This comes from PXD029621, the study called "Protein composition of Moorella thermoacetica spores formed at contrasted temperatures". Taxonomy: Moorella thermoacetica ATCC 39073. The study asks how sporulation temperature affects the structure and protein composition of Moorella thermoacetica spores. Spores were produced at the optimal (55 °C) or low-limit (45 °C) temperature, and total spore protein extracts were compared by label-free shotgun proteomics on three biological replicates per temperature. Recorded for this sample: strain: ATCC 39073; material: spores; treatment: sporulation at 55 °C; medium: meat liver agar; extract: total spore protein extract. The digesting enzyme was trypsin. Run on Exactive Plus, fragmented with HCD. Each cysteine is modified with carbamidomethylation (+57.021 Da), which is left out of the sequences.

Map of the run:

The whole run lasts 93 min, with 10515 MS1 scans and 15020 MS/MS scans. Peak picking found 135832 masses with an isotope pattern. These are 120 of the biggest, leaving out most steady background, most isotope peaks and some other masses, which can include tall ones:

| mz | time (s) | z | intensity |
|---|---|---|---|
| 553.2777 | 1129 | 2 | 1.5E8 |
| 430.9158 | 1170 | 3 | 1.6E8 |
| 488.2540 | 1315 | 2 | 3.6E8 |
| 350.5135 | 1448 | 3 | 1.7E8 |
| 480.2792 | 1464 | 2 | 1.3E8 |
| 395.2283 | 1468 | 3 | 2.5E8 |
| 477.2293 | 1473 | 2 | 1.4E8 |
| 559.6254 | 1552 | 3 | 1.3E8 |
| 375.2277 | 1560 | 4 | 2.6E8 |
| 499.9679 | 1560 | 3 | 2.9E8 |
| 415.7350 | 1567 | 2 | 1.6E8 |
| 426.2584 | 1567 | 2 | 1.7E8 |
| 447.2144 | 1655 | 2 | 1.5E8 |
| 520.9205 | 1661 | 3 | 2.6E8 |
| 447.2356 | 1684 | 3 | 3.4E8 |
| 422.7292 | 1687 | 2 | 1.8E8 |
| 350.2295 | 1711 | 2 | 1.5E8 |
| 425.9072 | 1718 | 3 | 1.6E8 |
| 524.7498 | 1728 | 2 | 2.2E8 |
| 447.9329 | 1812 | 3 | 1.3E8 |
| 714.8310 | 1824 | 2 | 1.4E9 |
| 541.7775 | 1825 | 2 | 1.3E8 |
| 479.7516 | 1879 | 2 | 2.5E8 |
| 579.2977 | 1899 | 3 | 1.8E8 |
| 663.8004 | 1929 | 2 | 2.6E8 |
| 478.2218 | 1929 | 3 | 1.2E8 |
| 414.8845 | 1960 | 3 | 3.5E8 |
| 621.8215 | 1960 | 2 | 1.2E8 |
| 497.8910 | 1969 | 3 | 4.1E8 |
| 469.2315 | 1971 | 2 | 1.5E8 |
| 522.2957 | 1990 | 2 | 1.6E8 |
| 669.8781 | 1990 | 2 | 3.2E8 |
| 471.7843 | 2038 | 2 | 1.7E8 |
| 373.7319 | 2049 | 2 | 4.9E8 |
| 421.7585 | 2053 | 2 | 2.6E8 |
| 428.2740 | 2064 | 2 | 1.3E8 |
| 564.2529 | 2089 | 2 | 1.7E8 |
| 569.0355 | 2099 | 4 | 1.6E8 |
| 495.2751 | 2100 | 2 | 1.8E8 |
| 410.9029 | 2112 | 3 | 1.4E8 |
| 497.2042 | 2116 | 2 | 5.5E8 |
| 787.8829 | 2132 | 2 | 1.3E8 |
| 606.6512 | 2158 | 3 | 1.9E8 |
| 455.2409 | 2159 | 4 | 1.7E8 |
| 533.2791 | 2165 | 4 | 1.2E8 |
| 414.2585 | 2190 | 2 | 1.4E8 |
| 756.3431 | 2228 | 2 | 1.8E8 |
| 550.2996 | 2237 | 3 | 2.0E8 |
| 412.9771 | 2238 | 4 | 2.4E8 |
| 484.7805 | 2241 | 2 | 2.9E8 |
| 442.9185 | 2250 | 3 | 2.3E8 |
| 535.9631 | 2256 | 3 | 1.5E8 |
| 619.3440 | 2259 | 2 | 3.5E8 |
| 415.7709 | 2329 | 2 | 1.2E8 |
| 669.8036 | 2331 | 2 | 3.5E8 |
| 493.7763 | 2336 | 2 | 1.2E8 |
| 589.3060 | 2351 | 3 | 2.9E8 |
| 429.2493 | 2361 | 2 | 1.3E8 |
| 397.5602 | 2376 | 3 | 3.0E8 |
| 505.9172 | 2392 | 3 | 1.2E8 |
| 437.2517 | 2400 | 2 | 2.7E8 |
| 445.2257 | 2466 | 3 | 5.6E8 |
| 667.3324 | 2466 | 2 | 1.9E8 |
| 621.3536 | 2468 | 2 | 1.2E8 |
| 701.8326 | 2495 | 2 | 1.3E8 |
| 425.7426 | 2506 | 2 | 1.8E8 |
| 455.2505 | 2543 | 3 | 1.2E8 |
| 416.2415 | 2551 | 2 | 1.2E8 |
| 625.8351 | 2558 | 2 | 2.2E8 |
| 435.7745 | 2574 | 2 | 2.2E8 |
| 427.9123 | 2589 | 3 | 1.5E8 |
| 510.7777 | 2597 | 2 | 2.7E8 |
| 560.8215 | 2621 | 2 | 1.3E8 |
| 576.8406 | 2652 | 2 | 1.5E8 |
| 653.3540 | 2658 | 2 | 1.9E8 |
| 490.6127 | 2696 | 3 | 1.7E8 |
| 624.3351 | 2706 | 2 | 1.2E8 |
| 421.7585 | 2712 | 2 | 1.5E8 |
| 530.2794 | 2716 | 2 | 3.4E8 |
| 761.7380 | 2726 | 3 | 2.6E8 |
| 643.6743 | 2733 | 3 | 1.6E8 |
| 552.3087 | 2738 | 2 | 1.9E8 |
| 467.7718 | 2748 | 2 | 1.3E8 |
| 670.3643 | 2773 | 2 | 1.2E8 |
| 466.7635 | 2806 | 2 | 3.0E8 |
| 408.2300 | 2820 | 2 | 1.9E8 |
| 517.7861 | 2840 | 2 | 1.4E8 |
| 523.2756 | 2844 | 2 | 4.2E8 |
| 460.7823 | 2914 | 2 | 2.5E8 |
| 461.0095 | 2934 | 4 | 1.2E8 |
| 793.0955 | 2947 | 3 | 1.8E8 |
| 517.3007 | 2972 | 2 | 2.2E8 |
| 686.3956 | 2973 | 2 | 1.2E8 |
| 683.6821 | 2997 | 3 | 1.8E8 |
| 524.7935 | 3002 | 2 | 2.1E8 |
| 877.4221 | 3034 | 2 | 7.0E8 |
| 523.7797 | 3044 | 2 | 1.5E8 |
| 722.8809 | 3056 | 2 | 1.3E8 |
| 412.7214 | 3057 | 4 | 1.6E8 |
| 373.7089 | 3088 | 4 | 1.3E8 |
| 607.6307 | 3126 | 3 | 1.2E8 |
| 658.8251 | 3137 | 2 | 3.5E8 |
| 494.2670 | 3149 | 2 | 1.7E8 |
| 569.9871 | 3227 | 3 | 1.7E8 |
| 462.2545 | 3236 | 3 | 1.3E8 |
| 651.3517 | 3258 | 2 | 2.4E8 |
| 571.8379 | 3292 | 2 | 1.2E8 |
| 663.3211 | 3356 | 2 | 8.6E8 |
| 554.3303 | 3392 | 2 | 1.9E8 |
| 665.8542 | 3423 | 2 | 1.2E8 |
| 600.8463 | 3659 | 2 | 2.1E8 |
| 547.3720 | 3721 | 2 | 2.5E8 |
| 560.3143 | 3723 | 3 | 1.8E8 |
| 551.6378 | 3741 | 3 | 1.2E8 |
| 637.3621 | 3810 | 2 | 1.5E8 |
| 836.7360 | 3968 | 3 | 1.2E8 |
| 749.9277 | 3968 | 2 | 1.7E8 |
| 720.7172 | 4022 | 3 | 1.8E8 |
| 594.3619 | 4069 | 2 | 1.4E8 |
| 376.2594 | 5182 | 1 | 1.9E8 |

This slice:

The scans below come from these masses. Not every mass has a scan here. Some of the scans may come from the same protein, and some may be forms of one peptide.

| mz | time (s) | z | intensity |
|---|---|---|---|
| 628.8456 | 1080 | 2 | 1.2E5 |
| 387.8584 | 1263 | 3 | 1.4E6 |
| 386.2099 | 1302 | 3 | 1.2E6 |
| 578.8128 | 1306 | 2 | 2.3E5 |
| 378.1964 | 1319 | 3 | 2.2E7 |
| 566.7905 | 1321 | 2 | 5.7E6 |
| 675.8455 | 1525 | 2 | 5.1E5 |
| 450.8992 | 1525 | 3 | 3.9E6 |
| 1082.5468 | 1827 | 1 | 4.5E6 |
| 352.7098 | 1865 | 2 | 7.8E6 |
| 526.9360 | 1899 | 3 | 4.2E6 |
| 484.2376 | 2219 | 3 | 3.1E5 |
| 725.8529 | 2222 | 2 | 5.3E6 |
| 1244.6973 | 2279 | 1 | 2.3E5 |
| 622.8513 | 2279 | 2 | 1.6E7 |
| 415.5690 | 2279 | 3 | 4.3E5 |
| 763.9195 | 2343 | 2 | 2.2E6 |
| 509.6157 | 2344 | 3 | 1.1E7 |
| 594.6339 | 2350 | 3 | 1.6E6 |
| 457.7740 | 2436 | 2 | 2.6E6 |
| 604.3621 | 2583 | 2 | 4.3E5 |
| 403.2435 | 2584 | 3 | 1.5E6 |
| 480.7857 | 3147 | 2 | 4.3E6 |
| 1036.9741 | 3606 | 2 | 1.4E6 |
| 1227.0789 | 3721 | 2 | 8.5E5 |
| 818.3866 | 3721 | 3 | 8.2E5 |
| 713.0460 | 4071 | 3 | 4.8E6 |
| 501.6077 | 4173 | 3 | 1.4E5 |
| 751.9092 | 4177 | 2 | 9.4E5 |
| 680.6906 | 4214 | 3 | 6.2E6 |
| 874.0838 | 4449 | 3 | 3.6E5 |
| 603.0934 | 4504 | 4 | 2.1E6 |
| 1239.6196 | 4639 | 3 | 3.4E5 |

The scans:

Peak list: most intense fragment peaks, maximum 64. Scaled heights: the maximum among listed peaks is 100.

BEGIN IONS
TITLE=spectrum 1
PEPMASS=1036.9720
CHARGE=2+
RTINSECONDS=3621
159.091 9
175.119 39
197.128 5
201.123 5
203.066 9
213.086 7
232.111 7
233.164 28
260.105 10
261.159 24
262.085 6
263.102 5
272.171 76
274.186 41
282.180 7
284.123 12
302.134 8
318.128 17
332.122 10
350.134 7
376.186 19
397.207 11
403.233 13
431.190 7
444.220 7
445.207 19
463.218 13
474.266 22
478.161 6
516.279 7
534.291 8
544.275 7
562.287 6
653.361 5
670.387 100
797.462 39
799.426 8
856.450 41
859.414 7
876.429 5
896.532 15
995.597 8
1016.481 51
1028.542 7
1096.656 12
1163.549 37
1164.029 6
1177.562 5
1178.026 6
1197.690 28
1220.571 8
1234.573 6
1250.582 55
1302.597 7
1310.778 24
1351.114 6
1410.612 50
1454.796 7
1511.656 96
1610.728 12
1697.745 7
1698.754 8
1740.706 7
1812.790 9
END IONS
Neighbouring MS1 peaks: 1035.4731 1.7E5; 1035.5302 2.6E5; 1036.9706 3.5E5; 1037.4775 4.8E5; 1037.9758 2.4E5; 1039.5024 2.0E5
Sequence: not identified

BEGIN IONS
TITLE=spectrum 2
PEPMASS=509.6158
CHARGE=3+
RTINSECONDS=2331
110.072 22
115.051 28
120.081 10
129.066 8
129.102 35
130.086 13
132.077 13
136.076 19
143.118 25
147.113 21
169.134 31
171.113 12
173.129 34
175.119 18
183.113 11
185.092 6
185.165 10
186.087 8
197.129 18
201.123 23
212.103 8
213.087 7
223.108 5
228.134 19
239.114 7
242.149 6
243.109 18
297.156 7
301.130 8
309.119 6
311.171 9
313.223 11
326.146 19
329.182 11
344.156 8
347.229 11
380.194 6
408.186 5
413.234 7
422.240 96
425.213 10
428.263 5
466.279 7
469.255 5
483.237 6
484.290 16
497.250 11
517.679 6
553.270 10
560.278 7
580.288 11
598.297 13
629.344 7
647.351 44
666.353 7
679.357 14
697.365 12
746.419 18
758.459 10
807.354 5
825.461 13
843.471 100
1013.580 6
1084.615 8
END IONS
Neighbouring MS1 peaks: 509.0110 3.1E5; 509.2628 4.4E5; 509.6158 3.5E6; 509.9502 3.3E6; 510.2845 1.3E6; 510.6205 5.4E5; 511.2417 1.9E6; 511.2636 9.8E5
Sequence: GGQTVAGIPVYHTVK, near certain, 99%
Fragment annotation: 147.11 [y1 +K] | 347.23 [y3 +TV] | 484.29 [y4 +H] | 647.35 [y5 +Y] | 746.42 [y6 +V] | 843.47 [y7 +P] | 422.24 [y7^2+] | 1013.58 [y9 +GI] | 1084.62 [y10 +A] | 115.05 [b2 +GG] | 243.11 [b3 +Q] | 344.16 [b4 +T] | 129.10 [y1-H2O] | 130.09 [y1-NH3] | 466.28 [y4-H2O] | 629.34 [y5-H2O] | 825.46 [y7-H2O] | 413.23 [y7-H2O^2+] | 326.15 [b4-H2O] | 425.21 [b5-H2O] | 553.27 [b7-H2O] | 666.35 [b8-H2O] | 129.07 [internal-AG] | 143.12 [internal-VA-CO] | 169.13 [internal-PV-CO] | 171.11 [internal-VA] | 173.13 [internal-TV-CO] | 183.11 [internal-TV-H2O] | 186.09 [internal-GQ] | 197.13 [internal-PV] | 201.12 [internal-TV] | 228.13 [internal-VAG] | 239.11 [internal-HT] | 242.15 [internal-AGI] | 301.13 [internal-YH] | 311.17 [internal-QTV-H2O] | 329.18 [internal-QTV] | 497.25 [internal-PVYH] | 598.30 [internal-PVYHT] | 697.37 [internal-PVYHTV] | 110.07 [imm. H] | 136.08 [imm. Y]

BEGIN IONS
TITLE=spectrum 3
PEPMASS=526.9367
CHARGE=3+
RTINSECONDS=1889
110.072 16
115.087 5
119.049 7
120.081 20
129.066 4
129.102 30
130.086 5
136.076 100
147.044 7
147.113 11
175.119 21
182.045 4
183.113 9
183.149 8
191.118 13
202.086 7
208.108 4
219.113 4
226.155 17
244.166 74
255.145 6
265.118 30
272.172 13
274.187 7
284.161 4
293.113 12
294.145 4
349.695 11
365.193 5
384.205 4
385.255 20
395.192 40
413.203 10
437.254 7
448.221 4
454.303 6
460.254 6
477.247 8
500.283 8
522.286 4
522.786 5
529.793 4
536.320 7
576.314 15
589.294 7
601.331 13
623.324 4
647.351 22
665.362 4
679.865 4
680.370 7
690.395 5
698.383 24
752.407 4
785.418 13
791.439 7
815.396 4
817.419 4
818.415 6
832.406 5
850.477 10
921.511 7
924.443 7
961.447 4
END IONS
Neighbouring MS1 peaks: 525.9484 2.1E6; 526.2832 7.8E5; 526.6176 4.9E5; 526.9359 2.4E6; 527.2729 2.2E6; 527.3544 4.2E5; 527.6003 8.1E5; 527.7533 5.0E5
Sequence: KAGGYVAM(ox)SPTDIPR, near certain, 99%
Fragment annotation: 175.12 [y1 +R] | 272.17 [y2 +P] | 385.26 [y3 +I] | 500.28 [y4 +D] | 601.33 [y5 +T] | 698.38 [y6 +P] | 349.70 [y6^2+] | 785.42 [y7 +S] | 477.25 [b5] | 576.31 [b6 +V] | 647.35 [b7 +A] | 255.15 [y2-NH3] | 680.37 [y6-H2O] | 384.21 [y7-H2O^2+] | 183.11 [b2-NH3] | 120.08 [b3-H2O^2+] | 817.42 [b9-CH4SO] | 961.45 [b10-NH3] | 129.07 [internal-AG] | 136.08 [imm. Y]

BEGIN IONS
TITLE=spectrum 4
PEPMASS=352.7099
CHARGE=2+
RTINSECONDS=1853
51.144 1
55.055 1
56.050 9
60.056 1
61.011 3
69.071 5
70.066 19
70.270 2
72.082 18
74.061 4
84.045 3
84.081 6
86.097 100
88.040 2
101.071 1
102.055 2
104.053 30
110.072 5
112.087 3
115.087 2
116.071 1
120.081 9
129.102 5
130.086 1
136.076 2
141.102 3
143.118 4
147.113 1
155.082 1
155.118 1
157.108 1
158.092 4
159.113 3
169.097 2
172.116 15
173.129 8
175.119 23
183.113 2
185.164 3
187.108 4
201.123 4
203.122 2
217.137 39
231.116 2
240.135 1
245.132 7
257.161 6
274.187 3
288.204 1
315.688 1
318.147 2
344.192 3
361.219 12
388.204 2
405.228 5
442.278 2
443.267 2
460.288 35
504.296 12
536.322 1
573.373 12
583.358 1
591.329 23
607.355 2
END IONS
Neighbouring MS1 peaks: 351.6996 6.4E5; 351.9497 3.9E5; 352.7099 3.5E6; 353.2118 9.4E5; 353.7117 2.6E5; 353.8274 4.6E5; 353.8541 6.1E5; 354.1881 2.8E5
Sequence: MLAKGGK, likely, 65%
Fragment annotation: 147.11 [y1 +K] | 460.29 [y5] | 573.37 [y6 +L] | 245.13 [b2 +ML] | 129.10 [y1-H2O] | 130.09 [y1-NH3] | 187.11 [y2-NH3] | 443.27 [y5-NH3] | 217.14 [a2] | 344.19 [prec-NH3^2+] | 257.16 [internal-AKG] | 84.08 [imm. K-NH3] | 86.10 [imm. L/I] | 104.05 [imm. M]

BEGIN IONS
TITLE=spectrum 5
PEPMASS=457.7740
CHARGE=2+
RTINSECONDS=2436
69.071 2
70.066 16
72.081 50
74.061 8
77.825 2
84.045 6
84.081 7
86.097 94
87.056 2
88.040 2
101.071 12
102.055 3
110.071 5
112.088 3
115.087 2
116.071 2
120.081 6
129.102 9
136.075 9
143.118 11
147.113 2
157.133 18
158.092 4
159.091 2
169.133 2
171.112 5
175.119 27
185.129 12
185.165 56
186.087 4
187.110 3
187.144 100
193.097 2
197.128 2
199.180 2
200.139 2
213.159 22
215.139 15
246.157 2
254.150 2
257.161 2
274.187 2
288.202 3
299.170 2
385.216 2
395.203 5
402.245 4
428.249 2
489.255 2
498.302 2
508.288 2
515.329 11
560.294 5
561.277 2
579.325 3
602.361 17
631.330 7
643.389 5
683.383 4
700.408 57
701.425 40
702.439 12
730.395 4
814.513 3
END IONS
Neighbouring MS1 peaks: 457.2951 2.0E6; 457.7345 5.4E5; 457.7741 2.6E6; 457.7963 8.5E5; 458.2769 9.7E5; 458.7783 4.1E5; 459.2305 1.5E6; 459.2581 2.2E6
Sequence: TLGQLNLR, near certain, 99%
Fragment annotation: 175.12 [y1 +R] | 288.20 [y2 +L] | 402.25 [y3 +N] | 515.33 [y4 +L] | 643.39 [y5 +Q] | 700.41 [y6 +G] | 215.14 [b2 +TL] | 158.09 [y1-NH3] | 385.22 [y3-NH3] | 498.30 [y4-NH3] | 683.38 [y6-NH3] | 197.13 [b2-H2O] | 254.15 [b3-H2O] | 74.06 [a1] | 187.14 [a2] | 143.12 [internal-LG-CO] | 171.11 [internal-LG] | 186.09 [internal-GQ] | 299.17 [internal-LGQ] | 84.05 [imm. Q-NH3] | 86.10 [imm. L/I] | 87.06 [imm. N] | 101.07 [imm. Q] | 112.09 [imm. R-NH3]

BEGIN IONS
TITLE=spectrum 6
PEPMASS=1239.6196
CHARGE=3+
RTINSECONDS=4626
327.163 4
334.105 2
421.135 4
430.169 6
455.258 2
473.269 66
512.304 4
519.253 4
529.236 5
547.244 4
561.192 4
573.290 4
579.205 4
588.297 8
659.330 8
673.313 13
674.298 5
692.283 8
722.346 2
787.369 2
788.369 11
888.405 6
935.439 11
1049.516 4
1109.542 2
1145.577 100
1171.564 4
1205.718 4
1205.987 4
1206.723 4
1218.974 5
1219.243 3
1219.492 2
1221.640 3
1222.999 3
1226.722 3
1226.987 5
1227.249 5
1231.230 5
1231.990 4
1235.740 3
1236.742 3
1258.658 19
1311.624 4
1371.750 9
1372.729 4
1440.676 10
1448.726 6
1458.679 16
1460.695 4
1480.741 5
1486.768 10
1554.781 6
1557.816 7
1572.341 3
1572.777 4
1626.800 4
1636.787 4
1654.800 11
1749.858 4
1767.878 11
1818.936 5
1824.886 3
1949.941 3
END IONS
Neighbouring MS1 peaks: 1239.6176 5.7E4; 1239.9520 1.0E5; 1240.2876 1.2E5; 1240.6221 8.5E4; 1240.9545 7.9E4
Sequence: EGGFGVSTVVHTGTEPVLGTSM(ox)ADLLPLFEADPQTK, very likely, 90%
Fragment annotation: 473.27 [y4] | 588.30 [y5 +D] | 659.33 [y6 +A] | 788.37 [y7 +E] | 935.44 [y8 +F] | 1145.58 [y10 +PL] | 573.29 [y10^2+] | 1258.66 [y11 +L] | 1371.75 [y12 +L] | 1486.77 [y13 +D] | 1557.82 [y14 +A] | 1949.94 [y18] | 547.24 [b6] | 1171.56 [b12] | 1458.68 [b15 +GTE] | 1654.80 [b17 +PV] | 1767.88 [b18 +L] | 1824.89 [b19 +G] | 455.26 [y4-H2O] | 1626.80 [y31-NH3^2+] | 430.17 [b5-H2O] | 529.24 [b6-H2O] | 1311.62 [b14-H2O] | 1440.68 [b15-H2O] | 1636.79 [b17-H2O] | 1749.86 [b18-H2O] | 519.25 [a6] | 327.16 [internal-PQT] | 334.11 [internal-M(ox)AD] | 421.14 [internal-SM(ox)AD] | 673.31 [internal-PLFEAD]

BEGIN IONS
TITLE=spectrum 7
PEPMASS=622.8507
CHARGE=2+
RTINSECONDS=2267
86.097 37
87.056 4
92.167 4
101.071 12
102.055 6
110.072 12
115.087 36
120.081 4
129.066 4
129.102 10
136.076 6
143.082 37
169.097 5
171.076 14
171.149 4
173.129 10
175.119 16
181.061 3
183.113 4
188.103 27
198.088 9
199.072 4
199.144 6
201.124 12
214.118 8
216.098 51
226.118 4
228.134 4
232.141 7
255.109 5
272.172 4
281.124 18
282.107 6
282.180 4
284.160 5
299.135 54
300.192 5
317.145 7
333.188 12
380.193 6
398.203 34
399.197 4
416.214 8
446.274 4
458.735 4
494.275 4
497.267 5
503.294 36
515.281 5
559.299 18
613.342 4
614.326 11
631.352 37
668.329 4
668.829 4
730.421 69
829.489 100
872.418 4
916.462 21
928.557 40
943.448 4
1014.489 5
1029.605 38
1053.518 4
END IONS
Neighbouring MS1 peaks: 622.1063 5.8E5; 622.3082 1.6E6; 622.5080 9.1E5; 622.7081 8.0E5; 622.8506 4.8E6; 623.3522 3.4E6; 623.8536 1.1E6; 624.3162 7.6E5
Sequence: NTTVVVQGITGR, near certain, 99%
Fragment annotation: 175.12 [y1 +R] | 232.14 [y2 +G] | 333.19 [y3 +T] | 446.27 [y4 +I] | 503.29 [y5 +G] | 631.35 [y6 +Q] | 730.42 [y7 +V] | 829.49 [y8 +V] | 928.56 [y9 +V] | 1029.61 [y10 +T] | 216.10 [b2 +NT] | 317.15 [b3 +T] | 416.21 [b4 +V] | 515.28 [b5 +V] | 613.34 [y6-H2O] | 198.09 [b2-H2O] | 199.07 [b2-NH3] | 299.14 [b3-H2O] | 398.20 [b4-H2O] | 497.27 [b5-H2O] | 87.06 [a1] | 188.10 [a2] | 171.15 [internal-VV-CO] | 173.13 [internal-TV-CO] | 183.11 [internal-TV-H2O] | 199.14 [internal-VV] | 201.12 [internal-TV] | 228.13 [internal-VQ] | 282.18 [internal-TVV-H2O] | 300.19 [internal-TVV] | 86.10 [imm. L/I] | 101.07 [imm. Q]

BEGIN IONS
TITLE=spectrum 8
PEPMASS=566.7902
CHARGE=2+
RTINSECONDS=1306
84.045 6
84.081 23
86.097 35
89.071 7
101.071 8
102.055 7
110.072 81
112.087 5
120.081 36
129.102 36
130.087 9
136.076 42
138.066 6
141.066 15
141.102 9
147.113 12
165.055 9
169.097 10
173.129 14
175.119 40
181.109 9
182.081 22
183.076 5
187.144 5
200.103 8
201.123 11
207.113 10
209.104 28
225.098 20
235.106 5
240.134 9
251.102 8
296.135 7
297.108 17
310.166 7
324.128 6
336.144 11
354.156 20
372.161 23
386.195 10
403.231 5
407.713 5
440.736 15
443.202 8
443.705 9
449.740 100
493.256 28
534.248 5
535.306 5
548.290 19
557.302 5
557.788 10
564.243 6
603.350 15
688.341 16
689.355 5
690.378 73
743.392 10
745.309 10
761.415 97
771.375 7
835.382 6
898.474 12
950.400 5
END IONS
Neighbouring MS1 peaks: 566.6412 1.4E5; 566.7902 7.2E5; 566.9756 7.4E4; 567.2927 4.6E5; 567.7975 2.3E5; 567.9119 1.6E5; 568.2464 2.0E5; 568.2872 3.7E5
Sequence: FSHASSIVER, near certain, 99%
Fragment annotation: 175.12 [y1 +R] | 403.23 [y3 +VE] | 603.35 [y5 +SI] | 690.38 [y6 +S] | 761.42 [y7 +A] | 898.47 [y8 +H] | 449.74 [y8^2+] | 493.26 [y9^2+ +S] | 235.11 [b2 +FS] | 443.20 [b4 +HA] | 440.74 [y8-H2O^2+] | 354.16 [b3-H2O] | 207.11 [a2] | 557.79 [prec-H2O^2+] | 173.13 [internal-SI-CO] | 181.11 [internal-HA-CO] | 201.12 [internal-SI] | 209.10 [internal-HA] | 225.10 [internal-SH] | 296.14 [internal-SHA] | 84.05 [imm. E-H2O] | 86.10 [imm. L/I] | 102.06 [imm. E] | 110.07 [imm. H] | 112.09 [imm. R-NH3] | 120.08 [imm. F]

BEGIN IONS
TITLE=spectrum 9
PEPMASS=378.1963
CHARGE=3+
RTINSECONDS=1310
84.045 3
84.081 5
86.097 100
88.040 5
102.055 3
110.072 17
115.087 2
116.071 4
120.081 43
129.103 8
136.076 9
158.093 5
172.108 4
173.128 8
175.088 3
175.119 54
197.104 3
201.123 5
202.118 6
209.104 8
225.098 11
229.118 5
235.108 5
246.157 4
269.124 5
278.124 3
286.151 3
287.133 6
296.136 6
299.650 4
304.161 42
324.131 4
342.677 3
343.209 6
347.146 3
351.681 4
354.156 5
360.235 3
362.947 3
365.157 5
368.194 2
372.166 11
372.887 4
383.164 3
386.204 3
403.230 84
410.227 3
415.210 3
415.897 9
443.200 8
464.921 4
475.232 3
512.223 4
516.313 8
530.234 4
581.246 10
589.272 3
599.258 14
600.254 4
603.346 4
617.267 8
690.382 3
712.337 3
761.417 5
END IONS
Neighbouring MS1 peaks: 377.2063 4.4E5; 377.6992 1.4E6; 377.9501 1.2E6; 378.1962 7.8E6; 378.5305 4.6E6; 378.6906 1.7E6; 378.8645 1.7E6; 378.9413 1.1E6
The same neutral mass as scan 8, in a different charge state and at about the same time. Shared peaks include that scan's b2, b4, y1, y3, y5, y6 and y7.
Sequence: FSHASSIVER, near certain, 99%
Fragment annotation: 175.12 [y1 +R] | 304.16 [y2 +E] | 403.23 [y3 +V] | 202.12 [y3^2+] | 516.31 [y4 +I] | 603.35 [y5 +S] | 690.38 [y6 +S] | 761.42 [y7 +A] | 235.11 [b2 +FS] | 372.17 [b3 +H] | 443.20 [b4 +A] | 530.23 [b5 +S] | 617.27 [b6 +S] | 415.21 [b8^2+ +IV] | 158.09 [y1-NH3] | 286.15 [y2-H2O] | 287.13 [y2-NH3] | 386.20 [y3-NH3] | 354.16 [b3-H2O] | 512.22 [b5-H2O] | 599.26 [b6-H2O] | 712.34 [b7-H2O] | 589.27 [a6] | 173.13 [internal-SI-CO] | 197.10 [internal-SH-CO] | 201.12 [internal-SI] | 209.10 [internal-HA] | 225.10 [internal-SH] | 229.12 [internal-VE] | 278.12 [internal-SHA-H2O] | 296.14 [internal-SHA] | 383.16 [internal-SHAS] | 84.05 [imm. E-H2O] | 86.10 [imm. L/I] | 102.06 [imm. E] | 110.07 [imm. H] | 120.08 [imm. F]

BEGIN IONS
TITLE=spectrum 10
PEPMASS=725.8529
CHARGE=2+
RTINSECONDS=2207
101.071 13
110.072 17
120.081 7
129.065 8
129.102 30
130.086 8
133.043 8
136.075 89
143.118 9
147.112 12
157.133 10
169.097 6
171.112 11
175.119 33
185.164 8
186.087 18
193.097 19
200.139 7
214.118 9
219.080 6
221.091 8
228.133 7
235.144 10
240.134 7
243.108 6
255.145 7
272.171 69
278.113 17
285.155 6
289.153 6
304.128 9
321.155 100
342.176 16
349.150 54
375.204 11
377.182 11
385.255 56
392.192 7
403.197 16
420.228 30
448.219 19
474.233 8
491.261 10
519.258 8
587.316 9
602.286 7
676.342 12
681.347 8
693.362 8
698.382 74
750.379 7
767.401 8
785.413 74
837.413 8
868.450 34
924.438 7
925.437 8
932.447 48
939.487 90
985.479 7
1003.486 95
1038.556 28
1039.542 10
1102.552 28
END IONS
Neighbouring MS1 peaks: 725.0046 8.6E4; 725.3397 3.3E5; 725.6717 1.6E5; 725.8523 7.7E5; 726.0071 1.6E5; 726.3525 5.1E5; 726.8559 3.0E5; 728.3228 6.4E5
Compared with scan 3, the neutral mass is about 128.10 Da lighter. Shared peaks include that scan's y1, y2, y3, y6 and y7. Shifted by that mass: scan 3's b5 to 349.15 (b4 here), b6 to 448.22 (b5 here), b7 to 519.26 (b6 here).
Sequence: AGGYVAM(ox)SPTDIPR, near certain, 99%
Fragment annotation: 175.12 [y1 +R] | 272.17 [y2 +P] | 385.26 [y3 +I] | 698.38 [y6 +PTD] | 785.41 [y7 +S] | 932.45 [y8 +M(ox)] | 1003.49 [y9 +A] | 1102.55 [y10 +V] | 129.07 [b2 +AG] | 186.09 [b3 +G] | 349.15 [b4 +Y] | 448.22 [b5 +V] | 519.26 [b6 +A] | 255.15 [y2-NH3] | 767.40 [y7-H2O] | 868.45 [y8-CH4SO] | 939.49 [y9-CH4SO] | 985.48 [y9-H2O] | 1038.56 [y10-CH4SO] | 101.07 [a2] | 321.16 [a4] | 491.26 [a6] | 143.12 [internal-VA-CO] | 171.11 [internal-VA] | 193.10 [internal-GY-CO] | 219.08 [internal-AM(ox)] | 221.09 [internal-GY] | 278.11 [internal-GGY] | 377.18 [internal-GGYV] | 136.08 [imm. Y]

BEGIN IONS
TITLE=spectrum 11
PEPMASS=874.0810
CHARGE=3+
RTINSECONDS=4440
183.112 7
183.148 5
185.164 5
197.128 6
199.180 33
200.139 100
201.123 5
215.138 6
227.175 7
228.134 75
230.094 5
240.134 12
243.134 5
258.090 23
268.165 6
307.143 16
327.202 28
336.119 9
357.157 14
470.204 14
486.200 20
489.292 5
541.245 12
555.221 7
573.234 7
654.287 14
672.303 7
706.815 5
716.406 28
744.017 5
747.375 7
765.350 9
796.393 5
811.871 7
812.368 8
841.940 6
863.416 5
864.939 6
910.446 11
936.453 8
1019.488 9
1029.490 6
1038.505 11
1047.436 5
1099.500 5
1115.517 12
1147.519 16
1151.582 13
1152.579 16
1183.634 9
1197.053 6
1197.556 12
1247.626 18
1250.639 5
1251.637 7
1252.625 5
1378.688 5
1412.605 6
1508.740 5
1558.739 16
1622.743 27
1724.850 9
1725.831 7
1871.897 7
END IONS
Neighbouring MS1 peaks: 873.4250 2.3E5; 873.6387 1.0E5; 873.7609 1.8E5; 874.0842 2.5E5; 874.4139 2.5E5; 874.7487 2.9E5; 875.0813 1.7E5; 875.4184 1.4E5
Sequence: NIVPCVESVPIHDIM(ox)EMVAYCK, toss-up, 45%; alternatively NIVPCVESVPIHDIMEM(ox)VAYCK, toss-up, 45%
Fragment annotation (best match): 307.14 [y2 +CK] | 470.20 [y3 +Y] | 541.25 [y4 +A] | 1047.44 [y8] | 1412.61 [y11 +HDI] | 706.82 [y11^2+] | 1622.74 [y13 +PI] | 811.87 [y13^2+] | 1147.52 [y19^2+] | 765.35 [y19^3+] | 1197.05 [y20^2+ +V] | 228.13 [b2 +NI] | 327.20 [b3 +V] | 1558.74 [y13-CH4SO] | 1115.52 [y19-CH4SO^2+] | 200.14 [a2] | 357.16 [internal-VPC] | 486.20 [internal-PCVE] | 573.23 [internal-PCVES] | 672.30 [internal-PCVESV] | 812.37 [y13^2+ iso1] | 1197.56 [y20^2+ iso1]

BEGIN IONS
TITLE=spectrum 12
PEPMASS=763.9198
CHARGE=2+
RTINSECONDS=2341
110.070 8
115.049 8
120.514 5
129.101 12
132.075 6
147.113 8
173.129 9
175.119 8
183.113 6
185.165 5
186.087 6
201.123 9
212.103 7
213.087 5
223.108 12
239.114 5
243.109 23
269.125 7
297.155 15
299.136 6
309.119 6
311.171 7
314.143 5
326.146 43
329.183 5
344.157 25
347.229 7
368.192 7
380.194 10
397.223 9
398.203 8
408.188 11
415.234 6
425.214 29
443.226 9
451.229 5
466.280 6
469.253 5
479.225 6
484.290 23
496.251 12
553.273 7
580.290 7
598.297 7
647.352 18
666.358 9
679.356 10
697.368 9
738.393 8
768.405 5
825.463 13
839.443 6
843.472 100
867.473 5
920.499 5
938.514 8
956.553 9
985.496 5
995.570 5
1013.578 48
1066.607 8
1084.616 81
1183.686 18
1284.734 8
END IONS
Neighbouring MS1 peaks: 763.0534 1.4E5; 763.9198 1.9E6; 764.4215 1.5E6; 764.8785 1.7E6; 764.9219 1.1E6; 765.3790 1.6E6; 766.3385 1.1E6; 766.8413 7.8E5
Same neutral mass as scan 2, in a different charge state and at about the same time. The peaks in common include scan 2's b4, y1, y3, y4, y5, y7, y9 and y10.
Sequence: GGQTVAGIPVYHTVK, near certain, 99%
Fragment annotation: 147.11 [y1 +K] | 347.23 [y3 +TV] | 484.29 [y4 +H] | 647.35 [y5 +Y] | 843.47 [y7 +PV] | 956.55 [y8 +I] | 1013.58 [y9 +G] | 1084.62 [y10 +A] | 1183.69 [y11 +V] | 1284.73 [y12 +T] | 115.05 [b2 +GG] | 243.11 [b3 +Q] | 344.16 [b4 +T] | 443.23 [b5 +V] | 129.10 [y1-H2O] | 466.28 [y4-H2O] | 825.46 [y7-H2O] | 995.57 [y9-H2O] | 1066.61 [y10-H2O] | 326.15 [b4-H2O] | 425.21 [b5-H2O] | 496.25 [b6-H2O] | 553.27 [b7-H2O] | 666.36 [b8-H2O] | 173.13 [internal-TV-CO] | 183.11 [internal-TV-H2O] | 186.09 [internal-GQ] | 201.12 [internal-TV] | 239.11 [internal-HT] | 311.17 [internal-QTV-H2O] | 329.18 [internal-QTV] | 598.30 [internal-PVYHT] | 697.37 [internal-PVYHTV] | 110.07 [imm. H]

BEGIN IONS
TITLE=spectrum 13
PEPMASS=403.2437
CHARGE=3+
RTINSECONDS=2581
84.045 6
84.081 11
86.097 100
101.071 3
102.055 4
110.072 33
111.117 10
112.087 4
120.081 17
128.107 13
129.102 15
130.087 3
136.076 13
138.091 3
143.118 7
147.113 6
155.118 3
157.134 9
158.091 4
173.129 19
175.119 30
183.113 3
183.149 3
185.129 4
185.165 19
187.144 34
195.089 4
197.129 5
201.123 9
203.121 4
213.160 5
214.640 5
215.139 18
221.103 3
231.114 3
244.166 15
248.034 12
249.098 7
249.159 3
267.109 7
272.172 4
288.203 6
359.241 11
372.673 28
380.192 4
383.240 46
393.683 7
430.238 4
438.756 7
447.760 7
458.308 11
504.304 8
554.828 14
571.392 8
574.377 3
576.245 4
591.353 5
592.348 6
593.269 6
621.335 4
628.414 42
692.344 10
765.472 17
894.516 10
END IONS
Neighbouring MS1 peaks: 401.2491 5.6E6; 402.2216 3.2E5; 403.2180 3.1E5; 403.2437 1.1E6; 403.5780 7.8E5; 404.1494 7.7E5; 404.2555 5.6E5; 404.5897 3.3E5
Sequence: VTLEHGLVAIR, near certain, 99%
Fragment annotation: 175.12 [y1 +R] | 288.20 [y2 +I] | 359.24 [y3 +A] | 458.31 [y4 +V] | 571.39 [y5 +L] | 628.41 [y6 +G] | 765.47 [y7 +H] | 383.24 [y7^2+] | 894.52 [y8 +E] | 447.76 [y8^2+] | 504.30 [y9^2+ +L] | 554.83 [y10^2+ +T] | 201.12 [b2 +VT] | 158.09 [y1-NH3] | 438.76 [y8-H2O^2+] | 183.11 [b2-H2O] | 173.13 [a2] | 157.13 [internal-AI-CO] | 185.13 [internal-AI] | 185.17 [internal-LV-CO] | 187.14 [internal-TL-CO] | 195.09 [internal-HG] | 197.13 [internal-TL-H2O] | 213.16 [internal-LV] | 215.14 [internal-TL] | 249.10 [internal-EH-H2O] | 267.11 [internal-EH] | 380.19 [internal-LEH] | 84.05 [imm. E-H2O] | 86.10 [imm. L/I] | 102.06 [imm. E] | 110.07 [imm. H] | 112.09 [imm. R-NH3]

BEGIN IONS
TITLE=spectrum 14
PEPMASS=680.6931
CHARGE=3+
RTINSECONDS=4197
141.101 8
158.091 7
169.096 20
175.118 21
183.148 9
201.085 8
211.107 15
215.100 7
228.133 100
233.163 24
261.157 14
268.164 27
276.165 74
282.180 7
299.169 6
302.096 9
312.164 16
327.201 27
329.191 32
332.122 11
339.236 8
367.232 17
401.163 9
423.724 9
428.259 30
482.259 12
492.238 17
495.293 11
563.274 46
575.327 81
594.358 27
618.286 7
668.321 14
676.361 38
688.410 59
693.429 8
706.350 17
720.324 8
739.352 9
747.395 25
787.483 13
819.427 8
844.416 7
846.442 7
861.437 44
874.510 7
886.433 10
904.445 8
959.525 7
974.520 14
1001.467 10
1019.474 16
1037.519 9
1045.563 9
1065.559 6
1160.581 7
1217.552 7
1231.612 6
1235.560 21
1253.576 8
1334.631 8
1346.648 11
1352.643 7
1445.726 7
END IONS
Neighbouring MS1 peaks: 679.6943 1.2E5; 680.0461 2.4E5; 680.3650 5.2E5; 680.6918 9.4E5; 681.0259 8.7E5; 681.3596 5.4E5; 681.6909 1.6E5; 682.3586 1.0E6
Sequence: EAVAEHGPIDFSVIFVPGR, near certain, 99%
Fragment annotation: 175.12 [y1 +R] | 329.19 [y3 +PG] | 428.26 [y4 +V] | 575.33 [y5 +F] | 688.41 [y6 +I] | 787.48 [y7 +V] | 874.51 [y8 +S] | 201.09 [b2 +EA] | 904.45 [b9] | 1019.47 [b10 +D] | 1253.58 [b12 +FS] | 1352.64 [b13 +V] | 158.09 [y1-NH3] | 312.16 [y3-NH3] | 886.43 [b9-H2O] | 1001.47 [b10-H2O] | 1235.56 [b12-H2O] | 618.29 [b12-H2O^2+] | 1334.63 [b13-H2O] | 268.16 [internal-GPI]
Further peaks fit a co-eluting peptide: VQVPAVVDADALNALATDTR, charge 3, m/z 680.36; its peaks: 228.13 [b2] | 276.17 [y2] | 327.20 [b3] | 492.24 [y4] | 495.29 [b5] | 563.27 [y5] | 594.36 [b6] | 676.36 [y6] | 693.43 [b7] | 747.40 [y7] | 861.44 [y8] | 974.52 [y9] | 1045.56 [y10] | 1065.56 [b11] | 1160.58 [y11] | 1346.65 [y13]

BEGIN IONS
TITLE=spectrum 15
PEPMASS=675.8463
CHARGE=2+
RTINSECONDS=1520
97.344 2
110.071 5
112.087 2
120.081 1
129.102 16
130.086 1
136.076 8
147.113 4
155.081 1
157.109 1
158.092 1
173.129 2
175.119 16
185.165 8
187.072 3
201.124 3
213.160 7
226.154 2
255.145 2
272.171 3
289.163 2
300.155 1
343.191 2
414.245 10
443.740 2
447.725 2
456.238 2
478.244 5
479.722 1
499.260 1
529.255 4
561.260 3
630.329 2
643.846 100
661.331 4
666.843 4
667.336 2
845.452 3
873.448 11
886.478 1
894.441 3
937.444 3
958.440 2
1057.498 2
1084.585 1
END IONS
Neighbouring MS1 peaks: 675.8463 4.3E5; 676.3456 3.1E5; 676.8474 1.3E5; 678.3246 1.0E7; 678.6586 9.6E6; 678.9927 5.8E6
Sequence: IVYPERDM(ox)GVR, very likely, 90%
Fragment annotation: 175.12 [y1 +R] | 478.24 [y4 +M(ox)GV] | 213.16 [b2 +IV] | 873.45 [b7] | 157.11 [y1-H2O] | 158.09 [y1-NH3] | 414.25 [y4-CH4SO] | 958.44 [y8-NH3] | 479.72 [y8-NH3^2+] | 561.26 [y9-NH3^2+] | 185.17 [a2] | 845.45 [a7] | 643.85 [prec-CH4SO^2+] | 666.84 [prec-H2O^2+] | 667.34 [prec-NH3^2+] | 112.09 [imm. R-NH3] | 136.08 [imm. Y]

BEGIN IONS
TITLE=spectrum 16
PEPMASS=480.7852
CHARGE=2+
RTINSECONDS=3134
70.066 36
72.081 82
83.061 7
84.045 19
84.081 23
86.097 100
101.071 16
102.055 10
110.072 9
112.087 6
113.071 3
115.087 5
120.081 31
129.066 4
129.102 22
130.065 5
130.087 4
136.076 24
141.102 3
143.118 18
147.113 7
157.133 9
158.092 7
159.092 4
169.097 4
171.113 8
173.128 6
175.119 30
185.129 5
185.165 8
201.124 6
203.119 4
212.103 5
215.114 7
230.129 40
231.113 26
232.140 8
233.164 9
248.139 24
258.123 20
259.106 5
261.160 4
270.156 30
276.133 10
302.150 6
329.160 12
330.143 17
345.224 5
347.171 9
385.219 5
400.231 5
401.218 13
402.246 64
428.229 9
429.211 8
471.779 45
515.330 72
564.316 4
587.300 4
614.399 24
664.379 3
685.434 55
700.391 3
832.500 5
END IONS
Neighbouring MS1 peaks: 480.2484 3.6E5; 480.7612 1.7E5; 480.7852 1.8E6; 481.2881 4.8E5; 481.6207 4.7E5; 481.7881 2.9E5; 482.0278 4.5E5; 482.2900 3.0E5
Sequence: QFAVIGLGR, near certain, 99%
Fragment annotation: 175.12 [y1 +R] | 232.14 [y2 +G] | 345.22 [y3 +L] | 402.25 [y4 +G] | 515.33 [y5 +I] | 614.40 [y6 +V] | 685.43 [y7 +A] | 832.50 [y8 +F] | 276.13 [b2 +QF] | 347.17 [b3 +A] | 158.09 [y1-NH3] | 215.11 [y2-NH3] | 385.22 [y4-NH3] | 258.12 [b2-H2O] | 259.11 [b2-NH3] | 329.16 [b3-H2O] | 330.14 [b3-NH3] | 428.23 [b4-H2O] | 429.21 [b4-NH3] | 101.07 [a1] | 248.14 [a2] | 471.78 [prec-H2O^2+] | 143.12 [internal-AV-CO] | 171.11 [internal-AV] | 72.08 [imm. V] | 84.05 [imm. Q-NH3] | 86.10 [imm. L/I] | 112.09 [imm. R-NH3] | 120.08 [imm. F]

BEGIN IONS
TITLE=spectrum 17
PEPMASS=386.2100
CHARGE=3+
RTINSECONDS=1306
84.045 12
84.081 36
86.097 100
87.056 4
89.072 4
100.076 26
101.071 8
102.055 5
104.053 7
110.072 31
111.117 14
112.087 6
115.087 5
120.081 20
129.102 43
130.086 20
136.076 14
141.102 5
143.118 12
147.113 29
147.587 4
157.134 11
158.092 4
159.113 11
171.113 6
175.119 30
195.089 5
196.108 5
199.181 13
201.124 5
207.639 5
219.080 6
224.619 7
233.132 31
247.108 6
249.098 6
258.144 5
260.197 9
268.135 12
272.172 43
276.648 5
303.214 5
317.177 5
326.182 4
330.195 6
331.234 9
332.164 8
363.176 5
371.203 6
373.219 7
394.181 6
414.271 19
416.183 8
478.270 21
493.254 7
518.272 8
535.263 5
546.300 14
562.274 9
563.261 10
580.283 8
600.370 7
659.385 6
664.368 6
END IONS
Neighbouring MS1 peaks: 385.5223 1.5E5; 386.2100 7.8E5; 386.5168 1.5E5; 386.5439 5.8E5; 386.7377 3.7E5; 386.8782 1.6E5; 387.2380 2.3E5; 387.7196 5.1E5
Sequence: AQHGVSVM(ox)AIK, near certain, 99%
Fragment annotation: 147.11 [y1 +K] | 260.20 [y2 +I] | 331.23 [y3 +A] | 478.27 [y4 +M(ox)] | 664.37 [y6 +SV] | 394.18 [b4] | 493.25 [b5 +V] | 580.28 [b6 +S] | 129.10 [y1-H2O] | 130.09 [y1-NH3] | 414.27 [y4-CH4SO] | 600.37 [y6-CH4SO] | 373.22 [y7-H2O^2+] | 562.27 [b6-H2O] | 563.26 [b6-NH3] | 332.16 [internal-M(ox)AI] | 84.05 [imm. Q-NH3] | 84.08 [imm. K-NH3] | 86.10 [imm. L/I] | 101.07 [imm. Q] | 104.05 [imm. M] | 110.07 [imm. H]

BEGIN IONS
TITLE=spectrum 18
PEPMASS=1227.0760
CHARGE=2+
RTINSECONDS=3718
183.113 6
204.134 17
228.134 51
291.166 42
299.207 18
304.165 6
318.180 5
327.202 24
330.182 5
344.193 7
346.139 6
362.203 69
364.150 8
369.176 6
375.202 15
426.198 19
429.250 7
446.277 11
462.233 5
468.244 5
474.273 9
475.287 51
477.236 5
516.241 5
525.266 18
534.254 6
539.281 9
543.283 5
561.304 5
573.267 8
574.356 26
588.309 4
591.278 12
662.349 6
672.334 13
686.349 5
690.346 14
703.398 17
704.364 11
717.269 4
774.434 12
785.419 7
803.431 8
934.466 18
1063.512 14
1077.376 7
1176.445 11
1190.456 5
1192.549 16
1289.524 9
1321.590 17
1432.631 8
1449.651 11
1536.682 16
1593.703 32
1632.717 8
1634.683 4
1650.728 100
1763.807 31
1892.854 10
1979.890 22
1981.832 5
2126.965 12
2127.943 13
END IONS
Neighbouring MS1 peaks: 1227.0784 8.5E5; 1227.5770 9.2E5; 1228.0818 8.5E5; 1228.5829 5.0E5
Sequence: GVAVFSEIGGSQEEECAEVIASGK, near certain, 99%
Fragment annotation: 204.13 [y2 +GK] | 291.17 [y3 +S] | 362.20 [y4 +A] | 475.29 [y5 +I] | 574.36 [y6 +V] | 703.40 [y7 +E] | 774.43 [y8 +A] | 934.47 [y9 +C] | 1063.51 [y10 +E] | 1192.55 [y11 +E] | 1321.59 [y12 +E] | 1449.65 [y13 +Q] | 1536.68 [y14 +S] | 1593.70 [y15 +G] | 1650.73 [y16 +G] | 1763.81 [y17 +I] | 1892.85 [y18 +E] | 1979.89 [y19 +S] | 2126.97 [y20 +F] | 228.13 [b3 +GVA] | 327.20 [b4 +V] | 474.27 [b5 +F] | 561.30 [b6 +S] | 690.35 [b7 +E] | 803.43 [b8 +I] | 344.19 [y4-H2O] | 1432.63 [y13-NH3] | 1632.72 [y16-H2O] | 672.33 [b7-H2O] | 785.42 [b8-H2O] | 299.21 [a4] | 446.28 [a5] | 662.35 [a7] | 318.18 [internal-AVF] | 346.14 [internal-FSE-H2O] | 364.15 [internal-FSE] | 477.24 [internal-FSEI]

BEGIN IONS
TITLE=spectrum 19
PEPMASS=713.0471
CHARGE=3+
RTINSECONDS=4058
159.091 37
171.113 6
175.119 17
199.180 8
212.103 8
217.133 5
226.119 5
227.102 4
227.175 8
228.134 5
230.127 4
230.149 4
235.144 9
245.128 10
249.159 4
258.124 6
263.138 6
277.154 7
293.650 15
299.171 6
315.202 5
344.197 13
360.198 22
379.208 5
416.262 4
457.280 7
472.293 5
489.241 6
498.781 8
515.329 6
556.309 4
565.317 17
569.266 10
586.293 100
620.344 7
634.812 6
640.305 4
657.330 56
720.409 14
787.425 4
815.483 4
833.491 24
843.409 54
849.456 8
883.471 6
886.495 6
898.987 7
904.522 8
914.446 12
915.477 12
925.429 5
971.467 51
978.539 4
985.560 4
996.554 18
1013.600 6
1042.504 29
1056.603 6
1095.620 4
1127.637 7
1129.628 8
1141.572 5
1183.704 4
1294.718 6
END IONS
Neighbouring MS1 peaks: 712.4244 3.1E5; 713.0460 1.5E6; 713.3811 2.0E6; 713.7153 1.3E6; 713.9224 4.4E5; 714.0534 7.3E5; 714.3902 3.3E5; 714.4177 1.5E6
Sequence: FTKPFVIYVAGAWAPEGQR, near certain, 99%
Fragment annotation: 175.12 [y1 +R] | 360.20 [y3 +GQ] | 489.24 [y4 +E] | 586.29 [y5 +P] | 293.65 [y5^2+] | 657.33 [y6 +A] | 843.41 [y7 +W] | 914.45 [y8 +A] | 971.47 [y9 +G] | 1042.50 [y10 +A] | 1141.57 [y11 +V] | 720.41 [b6] | 833.49 [b7 +I] | 996.55 [b8 +Y] | 498.78 [b8^2+] | 1095.62 [b9 +V] | 1294.72 [b12 +AGA] | 569.27 [y5-NH3] | 640.31 [y6-NH3] | 815.48 [b7-H2O] | 978.54 [b8-H2O] | 171.11 [internal-VA] | 217.13 [internal-PF-CO] | 227.10 [internal-PE] | 228.13 [internal-VAG] | 230.13 [internal-AW-CO] | 230.15 [internal-TK] | 235.14 [internal-YV-CO] | 245.13 [internal-PF] | 249.16 [internal-IY-CO] | 258.12 [internal-AW] | 263.14 [internal-YV] | 277.15 [internal-IY] | 299.17 [internal-VAGA] | 344.20 [internal-PFV] | 457.28 [internal-PFVI] | 472.29 [internal-KPFV] | 620.34 [internal-PFVIY] | 159.09 [imm. W]

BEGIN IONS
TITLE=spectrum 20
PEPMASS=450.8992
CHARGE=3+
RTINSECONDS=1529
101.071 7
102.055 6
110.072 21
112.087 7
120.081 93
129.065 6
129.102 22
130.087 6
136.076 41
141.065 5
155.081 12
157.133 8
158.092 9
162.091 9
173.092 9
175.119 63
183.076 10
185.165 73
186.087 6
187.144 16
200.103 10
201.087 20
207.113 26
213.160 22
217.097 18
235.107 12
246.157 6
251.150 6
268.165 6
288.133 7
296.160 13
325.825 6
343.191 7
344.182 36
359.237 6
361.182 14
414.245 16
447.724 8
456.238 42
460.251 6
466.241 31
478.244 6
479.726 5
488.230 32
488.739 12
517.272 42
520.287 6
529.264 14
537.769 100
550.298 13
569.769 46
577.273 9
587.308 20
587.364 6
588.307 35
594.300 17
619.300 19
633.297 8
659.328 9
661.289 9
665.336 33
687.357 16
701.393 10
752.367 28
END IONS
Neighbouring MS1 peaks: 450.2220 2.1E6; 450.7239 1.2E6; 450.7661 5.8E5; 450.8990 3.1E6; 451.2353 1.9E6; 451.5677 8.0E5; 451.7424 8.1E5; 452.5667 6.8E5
Same neutral mass as scan 15, at another charge and at about the same time. The peaks in common include scan 15's b2, y1 and y4.
Sequence: IVYPERDM(ox)GVR, near certain, 99%
Fragment annotation: 175.12 [y1 +R] | 478.24 [y4 +M(ox)GV] | 325.83 [y8^3+] | 569.77 [y9^2+ +Y] | 619.30 [y10^2+ +V] | 213.16 [b2 +IV] | 158.09 [y1-NH3] | 414.25 [y4-CH4SO] | 288.13 [y5-H2O^2+] | 479.73 [y8-NH3^2+] | 537.77 [y9-CH4SO^2+] | 587.31 [y10-CH4SO^2+] | 185.17 [a2] | 102.06 [imm. E] | 112.09 [imm. R-NH3] | 136.08 [imm. Y]
Further peaks fit a co-eluting peptide: FSAQGYAR, charge 2, m/z 450.22; its peaks: 235.11 [b2] | 246.16 [y2] | 466.24 [y4] | 594.30 [y5] | 665.34 [y6] | 752.37 [y7]

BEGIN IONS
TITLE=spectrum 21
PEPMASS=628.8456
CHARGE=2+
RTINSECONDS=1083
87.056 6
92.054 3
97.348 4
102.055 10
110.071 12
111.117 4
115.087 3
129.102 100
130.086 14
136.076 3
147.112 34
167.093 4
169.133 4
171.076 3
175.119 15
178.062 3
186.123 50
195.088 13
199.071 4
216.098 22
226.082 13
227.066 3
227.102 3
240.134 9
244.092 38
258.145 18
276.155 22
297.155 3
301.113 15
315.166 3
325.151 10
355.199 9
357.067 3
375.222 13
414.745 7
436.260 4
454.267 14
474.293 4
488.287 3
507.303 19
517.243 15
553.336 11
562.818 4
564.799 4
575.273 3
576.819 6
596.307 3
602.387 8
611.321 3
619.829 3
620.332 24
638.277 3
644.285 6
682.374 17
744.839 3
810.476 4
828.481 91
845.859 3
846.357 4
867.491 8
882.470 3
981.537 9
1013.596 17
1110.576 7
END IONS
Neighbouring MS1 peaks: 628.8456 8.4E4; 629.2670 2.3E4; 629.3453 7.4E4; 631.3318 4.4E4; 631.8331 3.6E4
Sequence: no peptide assigned

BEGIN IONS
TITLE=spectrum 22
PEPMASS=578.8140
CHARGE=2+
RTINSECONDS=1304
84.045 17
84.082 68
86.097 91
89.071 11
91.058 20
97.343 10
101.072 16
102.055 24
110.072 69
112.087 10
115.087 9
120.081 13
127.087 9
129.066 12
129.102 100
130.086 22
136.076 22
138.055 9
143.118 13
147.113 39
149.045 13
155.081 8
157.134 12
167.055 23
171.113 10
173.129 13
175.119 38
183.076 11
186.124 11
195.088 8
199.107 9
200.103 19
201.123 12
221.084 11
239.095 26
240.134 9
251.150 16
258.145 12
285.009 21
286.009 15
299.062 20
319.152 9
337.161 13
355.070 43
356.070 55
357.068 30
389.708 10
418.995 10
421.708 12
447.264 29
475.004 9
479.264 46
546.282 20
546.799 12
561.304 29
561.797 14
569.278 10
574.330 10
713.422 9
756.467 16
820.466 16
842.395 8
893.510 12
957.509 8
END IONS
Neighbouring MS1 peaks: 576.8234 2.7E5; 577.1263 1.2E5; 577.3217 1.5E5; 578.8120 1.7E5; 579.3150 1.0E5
Sequence: AQHGVSVM(ox)AIK, very likely, 90%
Fragment annotation: 147.11 [y1 +K] | 820.47 [y8] | 957.51 [y9 +H] | 479.26 [y9^2+] | 200.10 [b2 +AQ] | 337.16 [b3 +H] | 129.10 [y1-H2O] | 130.09 [y1-NH3] | 447.26 [y9-CH4SO^2+] | 183.08 [b2-NH3] | 319.15 [b3-H2O] | 84.05 [imm. Q-NH3] | 84.08 [imm. K-NH3] | 86.10 [imm. L/I] | 101.07 [imm. Q] | 110.07 [imm. H]

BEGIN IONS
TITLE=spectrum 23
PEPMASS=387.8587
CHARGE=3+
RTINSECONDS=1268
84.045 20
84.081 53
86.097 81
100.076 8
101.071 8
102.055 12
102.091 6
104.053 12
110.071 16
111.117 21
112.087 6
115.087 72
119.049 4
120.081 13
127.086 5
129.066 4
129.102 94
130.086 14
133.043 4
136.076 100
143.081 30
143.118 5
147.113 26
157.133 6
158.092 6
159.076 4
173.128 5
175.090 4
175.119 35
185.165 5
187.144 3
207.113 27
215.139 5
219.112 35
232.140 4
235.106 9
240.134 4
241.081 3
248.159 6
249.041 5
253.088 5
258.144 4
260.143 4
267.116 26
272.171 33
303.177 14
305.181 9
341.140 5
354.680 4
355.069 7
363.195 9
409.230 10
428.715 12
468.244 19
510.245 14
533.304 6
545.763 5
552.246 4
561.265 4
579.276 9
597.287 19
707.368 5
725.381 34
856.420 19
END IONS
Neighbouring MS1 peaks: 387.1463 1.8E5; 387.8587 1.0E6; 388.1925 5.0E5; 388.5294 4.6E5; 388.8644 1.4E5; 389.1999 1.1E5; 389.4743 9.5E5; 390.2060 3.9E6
Sequence: AAYMKEYGTK, near certain, 99%
Fragment annotation: 147.11 [y1 +K] | 248.16 [y2 +T] | 305.18 [y3 +G] | 468.24 [y4 +Y] | 597.29 [y5 +E] | 725.38 [y6 +K] | 363.20 [y6^2+] | 856.42 [y7 +M] | 428.72 [y7^2+] | 510.25 [y8^2+ +Y] | 545.76 [y9^2+ +A] | 143.08 [b2 +AA] | 129.10 [y1-H2O] | 130.09 [y1-NH3] | 579.28 [y5-H2O] | 707.37 [y6-H2O] | 354.68 [y6-NH3^2+] | 115.09 [a2] | 552.25 [internal-YMKE] | 84.05 [imm. E-H2O] | 84.08 [imm. K-NH3] | 102.06 [imm. E] | 104.05 [imm. M] | 136.08 [imm. Y]

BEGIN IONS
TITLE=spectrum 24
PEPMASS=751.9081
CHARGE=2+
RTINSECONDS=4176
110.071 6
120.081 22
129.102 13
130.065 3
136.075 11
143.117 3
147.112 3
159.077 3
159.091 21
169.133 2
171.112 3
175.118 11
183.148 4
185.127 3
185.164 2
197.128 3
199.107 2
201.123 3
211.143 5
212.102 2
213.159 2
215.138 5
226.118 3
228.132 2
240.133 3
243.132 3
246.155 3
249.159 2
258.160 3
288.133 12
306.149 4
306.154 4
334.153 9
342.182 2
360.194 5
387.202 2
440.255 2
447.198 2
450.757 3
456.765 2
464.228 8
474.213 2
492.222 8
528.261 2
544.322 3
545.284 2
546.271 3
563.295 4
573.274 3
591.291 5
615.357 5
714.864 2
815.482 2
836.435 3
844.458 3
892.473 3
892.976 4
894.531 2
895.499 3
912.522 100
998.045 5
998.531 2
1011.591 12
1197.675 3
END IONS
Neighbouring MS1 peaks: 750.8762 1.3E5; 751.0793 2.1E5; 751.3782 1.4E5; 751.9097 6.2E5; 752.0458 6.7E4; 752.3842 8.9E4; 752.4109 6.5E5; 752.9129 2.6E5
Sequence: GTFWVPTVAAIANR, near certain, 99%
Fragment annotation: 175.12 [y1 +R] | 360.19 [y3 +AN] | 544.32 [y5 +AI] | 615.36 [y6 +A] | 815.48 [y8 +TV] | 912.52 [y9 +P] | 456.77 [y9^2+] | 1011.59 [y10 +V] | 1197.68 [y11 +W] | 159.08 [b2 +GT] | 306.15 [b3 +F] | 492.22 [b4 +W] | 591.29 [b5 +V] | 895.50 [y9-NH3] | 288.13 [b3-H2O] | 474.21 [b4-H2O] | 573.27 [b5-H2O] | 464.23 [a4] | 563.30 [a5] | 143.12 [internal-VA-CO] | 169.13 [internal-VP-CO] | 171.11 [internal-VA] | 185.13 [internal-AI] | 197.13 [internal-VP] | 199.11 [internal-PT] | 201.12 [internal-TV] | 334.15 [internal-FW] | 120.08 [imm. F] | 159.09 [imm. W]

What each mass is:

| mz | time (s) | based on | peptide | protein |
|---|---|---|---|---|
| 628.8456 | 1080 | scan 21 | unlabelled | - |
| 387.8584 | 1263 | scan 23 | AAYMKEYGTK | Succinyl-CoA synthetase (ADP-forming) alpha subunit (Q2RLF6) |
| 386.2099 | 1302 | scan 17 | AQHGVSVM(ox)AIK | TrkA (Q2RHN4) |
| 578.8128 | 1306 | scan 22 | AQHGVSVM(ox)AIK | TrkA (Q2RHN4) |
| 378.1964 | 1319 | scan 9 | FSHASSIVER | Succinyl-CoA synthetase (ADP-forming) alpha subunit (Q2RLF6) |
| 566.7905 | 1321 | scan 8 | FSHASSIVER | Succinyl-CoA synthetase (ADP-forming) alpha subunit (Q2RLF6) |
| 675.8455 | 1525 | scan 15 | IVYPERDM(ox)GVR | TrkA (Q2RHN4) |
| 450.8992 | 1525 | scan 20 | IVYPERDM(ox)GVR | TrkA (Q2RHN4) |
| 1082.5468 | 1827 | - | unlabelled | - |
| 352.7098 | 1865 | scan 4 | MLAKGGK (uncertain) | TrkA (Q2RHN4), if the peptide is right |
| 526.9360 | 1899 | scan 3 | KAGGYVAM(ox)SPTDIPR | Succinyl-CoA synthetase (ADP-forming) alpha subunit (Q2RLF6) |
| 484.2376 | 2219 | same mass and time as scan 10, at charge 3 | AGGYVAM(ox)SPTDIPR | Succinyl-CoA synthetase (ADP-forming) alpha subunit (Q2RLF6) |
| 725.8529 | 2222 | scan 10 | AGGYVAM(ox)SPTDIPR | Succinyl-CoA synthetase (ADP-forming) alpha subunit (Q2RLF6) |
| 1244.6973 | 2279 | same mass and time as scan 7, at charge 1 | NTTVVVQGITGR | Succinyl-CoA synthetase (ADP-forming) alpha subunit (Q2RLF6) |
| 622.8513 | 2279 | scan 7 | NTTVVVQGITGR | Succinyl-CoA synthetase (ADP-forming) alpha subunit (Q2RLF6) |
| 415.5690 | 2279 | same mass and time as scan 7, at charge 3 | NTTVVVQGITGR | Succinyl-CoA synthetase (ADP-forming) alpha subunit (Q2RLF6) |
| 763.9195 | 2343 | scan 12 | GGQTVAGIPVYHTVK | Succinyl-CoA synthetase (ADP-forming) alpha subunit (Q2RLF6) |
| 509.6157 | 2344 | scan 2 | GGQTVAGIPVYHTVK | Succinyl-CoA synthetase (ADP-forming) alpha subunit (Q2RLF6) |
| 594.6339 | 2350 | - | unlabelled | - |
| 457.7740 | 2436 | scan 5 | TLGQLNLR | TrkA (Q2RHN4) |
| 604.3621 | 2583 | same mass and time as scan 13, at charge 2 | VTLEHGLVAIR | Amidohydrolase (Q2RL96) |
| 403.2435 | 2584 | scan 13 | VTLEHGLVAIR | Amidohydrolase (Q2RL96) |
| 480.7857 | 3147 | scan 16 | QFAVIGLGR | TrkA (Q2RHN4) |
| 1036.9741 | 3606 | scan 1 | unlabelled | - |
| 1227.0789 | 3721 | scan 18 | GVAVFSEIGGSQEEECAEVIASGK | Succinyl-CoA synthetase (ADP-forming) alpha subunit (Q2RLF6) |
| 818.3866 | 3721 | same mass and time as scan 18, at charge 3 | GVAVFSEIGGSQEEECAEVIASGK | Succinyl-CoA synthetase (ADP-forming) alpha subunit (Q2RLF6) |
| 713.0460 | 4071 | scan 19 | FTKPFVIYVAGAWAPEGQR | Succinyl-CoA synthetase (ADP-forming) alpha subunit (Q2RLF6) |
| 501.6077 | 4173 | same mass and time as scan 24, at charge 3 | GTFWVPTVAAIANR | Amidohydrolase (Q2RL96) |
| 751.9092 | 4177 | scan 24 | GTFWVPTVAAIANR | Amidohydrolase (Q2RL96) |
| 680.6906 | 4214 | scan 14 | EAVAEHGPIDFSVIFVPGR | Succinyl-CoA synthetase (ADP-forming) alpha subunit (Q2RLF6) |
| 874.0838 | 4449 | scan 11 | NIVPCVESVPIHDIM(ox)EMVAYCK (site uncertain) | Succinyl-CoA synthetase (ADP-forming) alpha subunit (Q2RLF6) |
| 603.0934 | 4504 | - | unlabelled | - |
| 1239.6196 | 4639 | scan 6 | EGGFGVSTVVHTGTEPVLGTSM(ox)ADLLPLFEADPQTK | Succinyl-CoA synthetase (ADP-forming) alpha subunit (Q2RLF6) |

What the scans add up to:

- Scans 2, 3, 6, 7, 8, 9, 10, 11, 12, 14, 18, 19 and 23: 11 peptides of Succinyl-CoA synthetase (ADP-forming) alpha subunit (Moth_0399, Q2RLF6). These scans cover residues 8-19, 25-34, 44-77, 93-114, 174-262 and 276-290 of its 298 residues.
- Scans 5, 15, 16, 17, 20 and 22: 4 peptides of TrkA (Moth_1754, Q2RHN4). These scans cover residues 11-19, 124-134 and 169-187 of its 227 residues. Scan 4 may belong here too.
- Scans 13 and 24: 2 peptides of Amidohydrolase (Moth_0462, Q2RL96). These scans cover residues 106-116 and 263-276 of its 401 residues.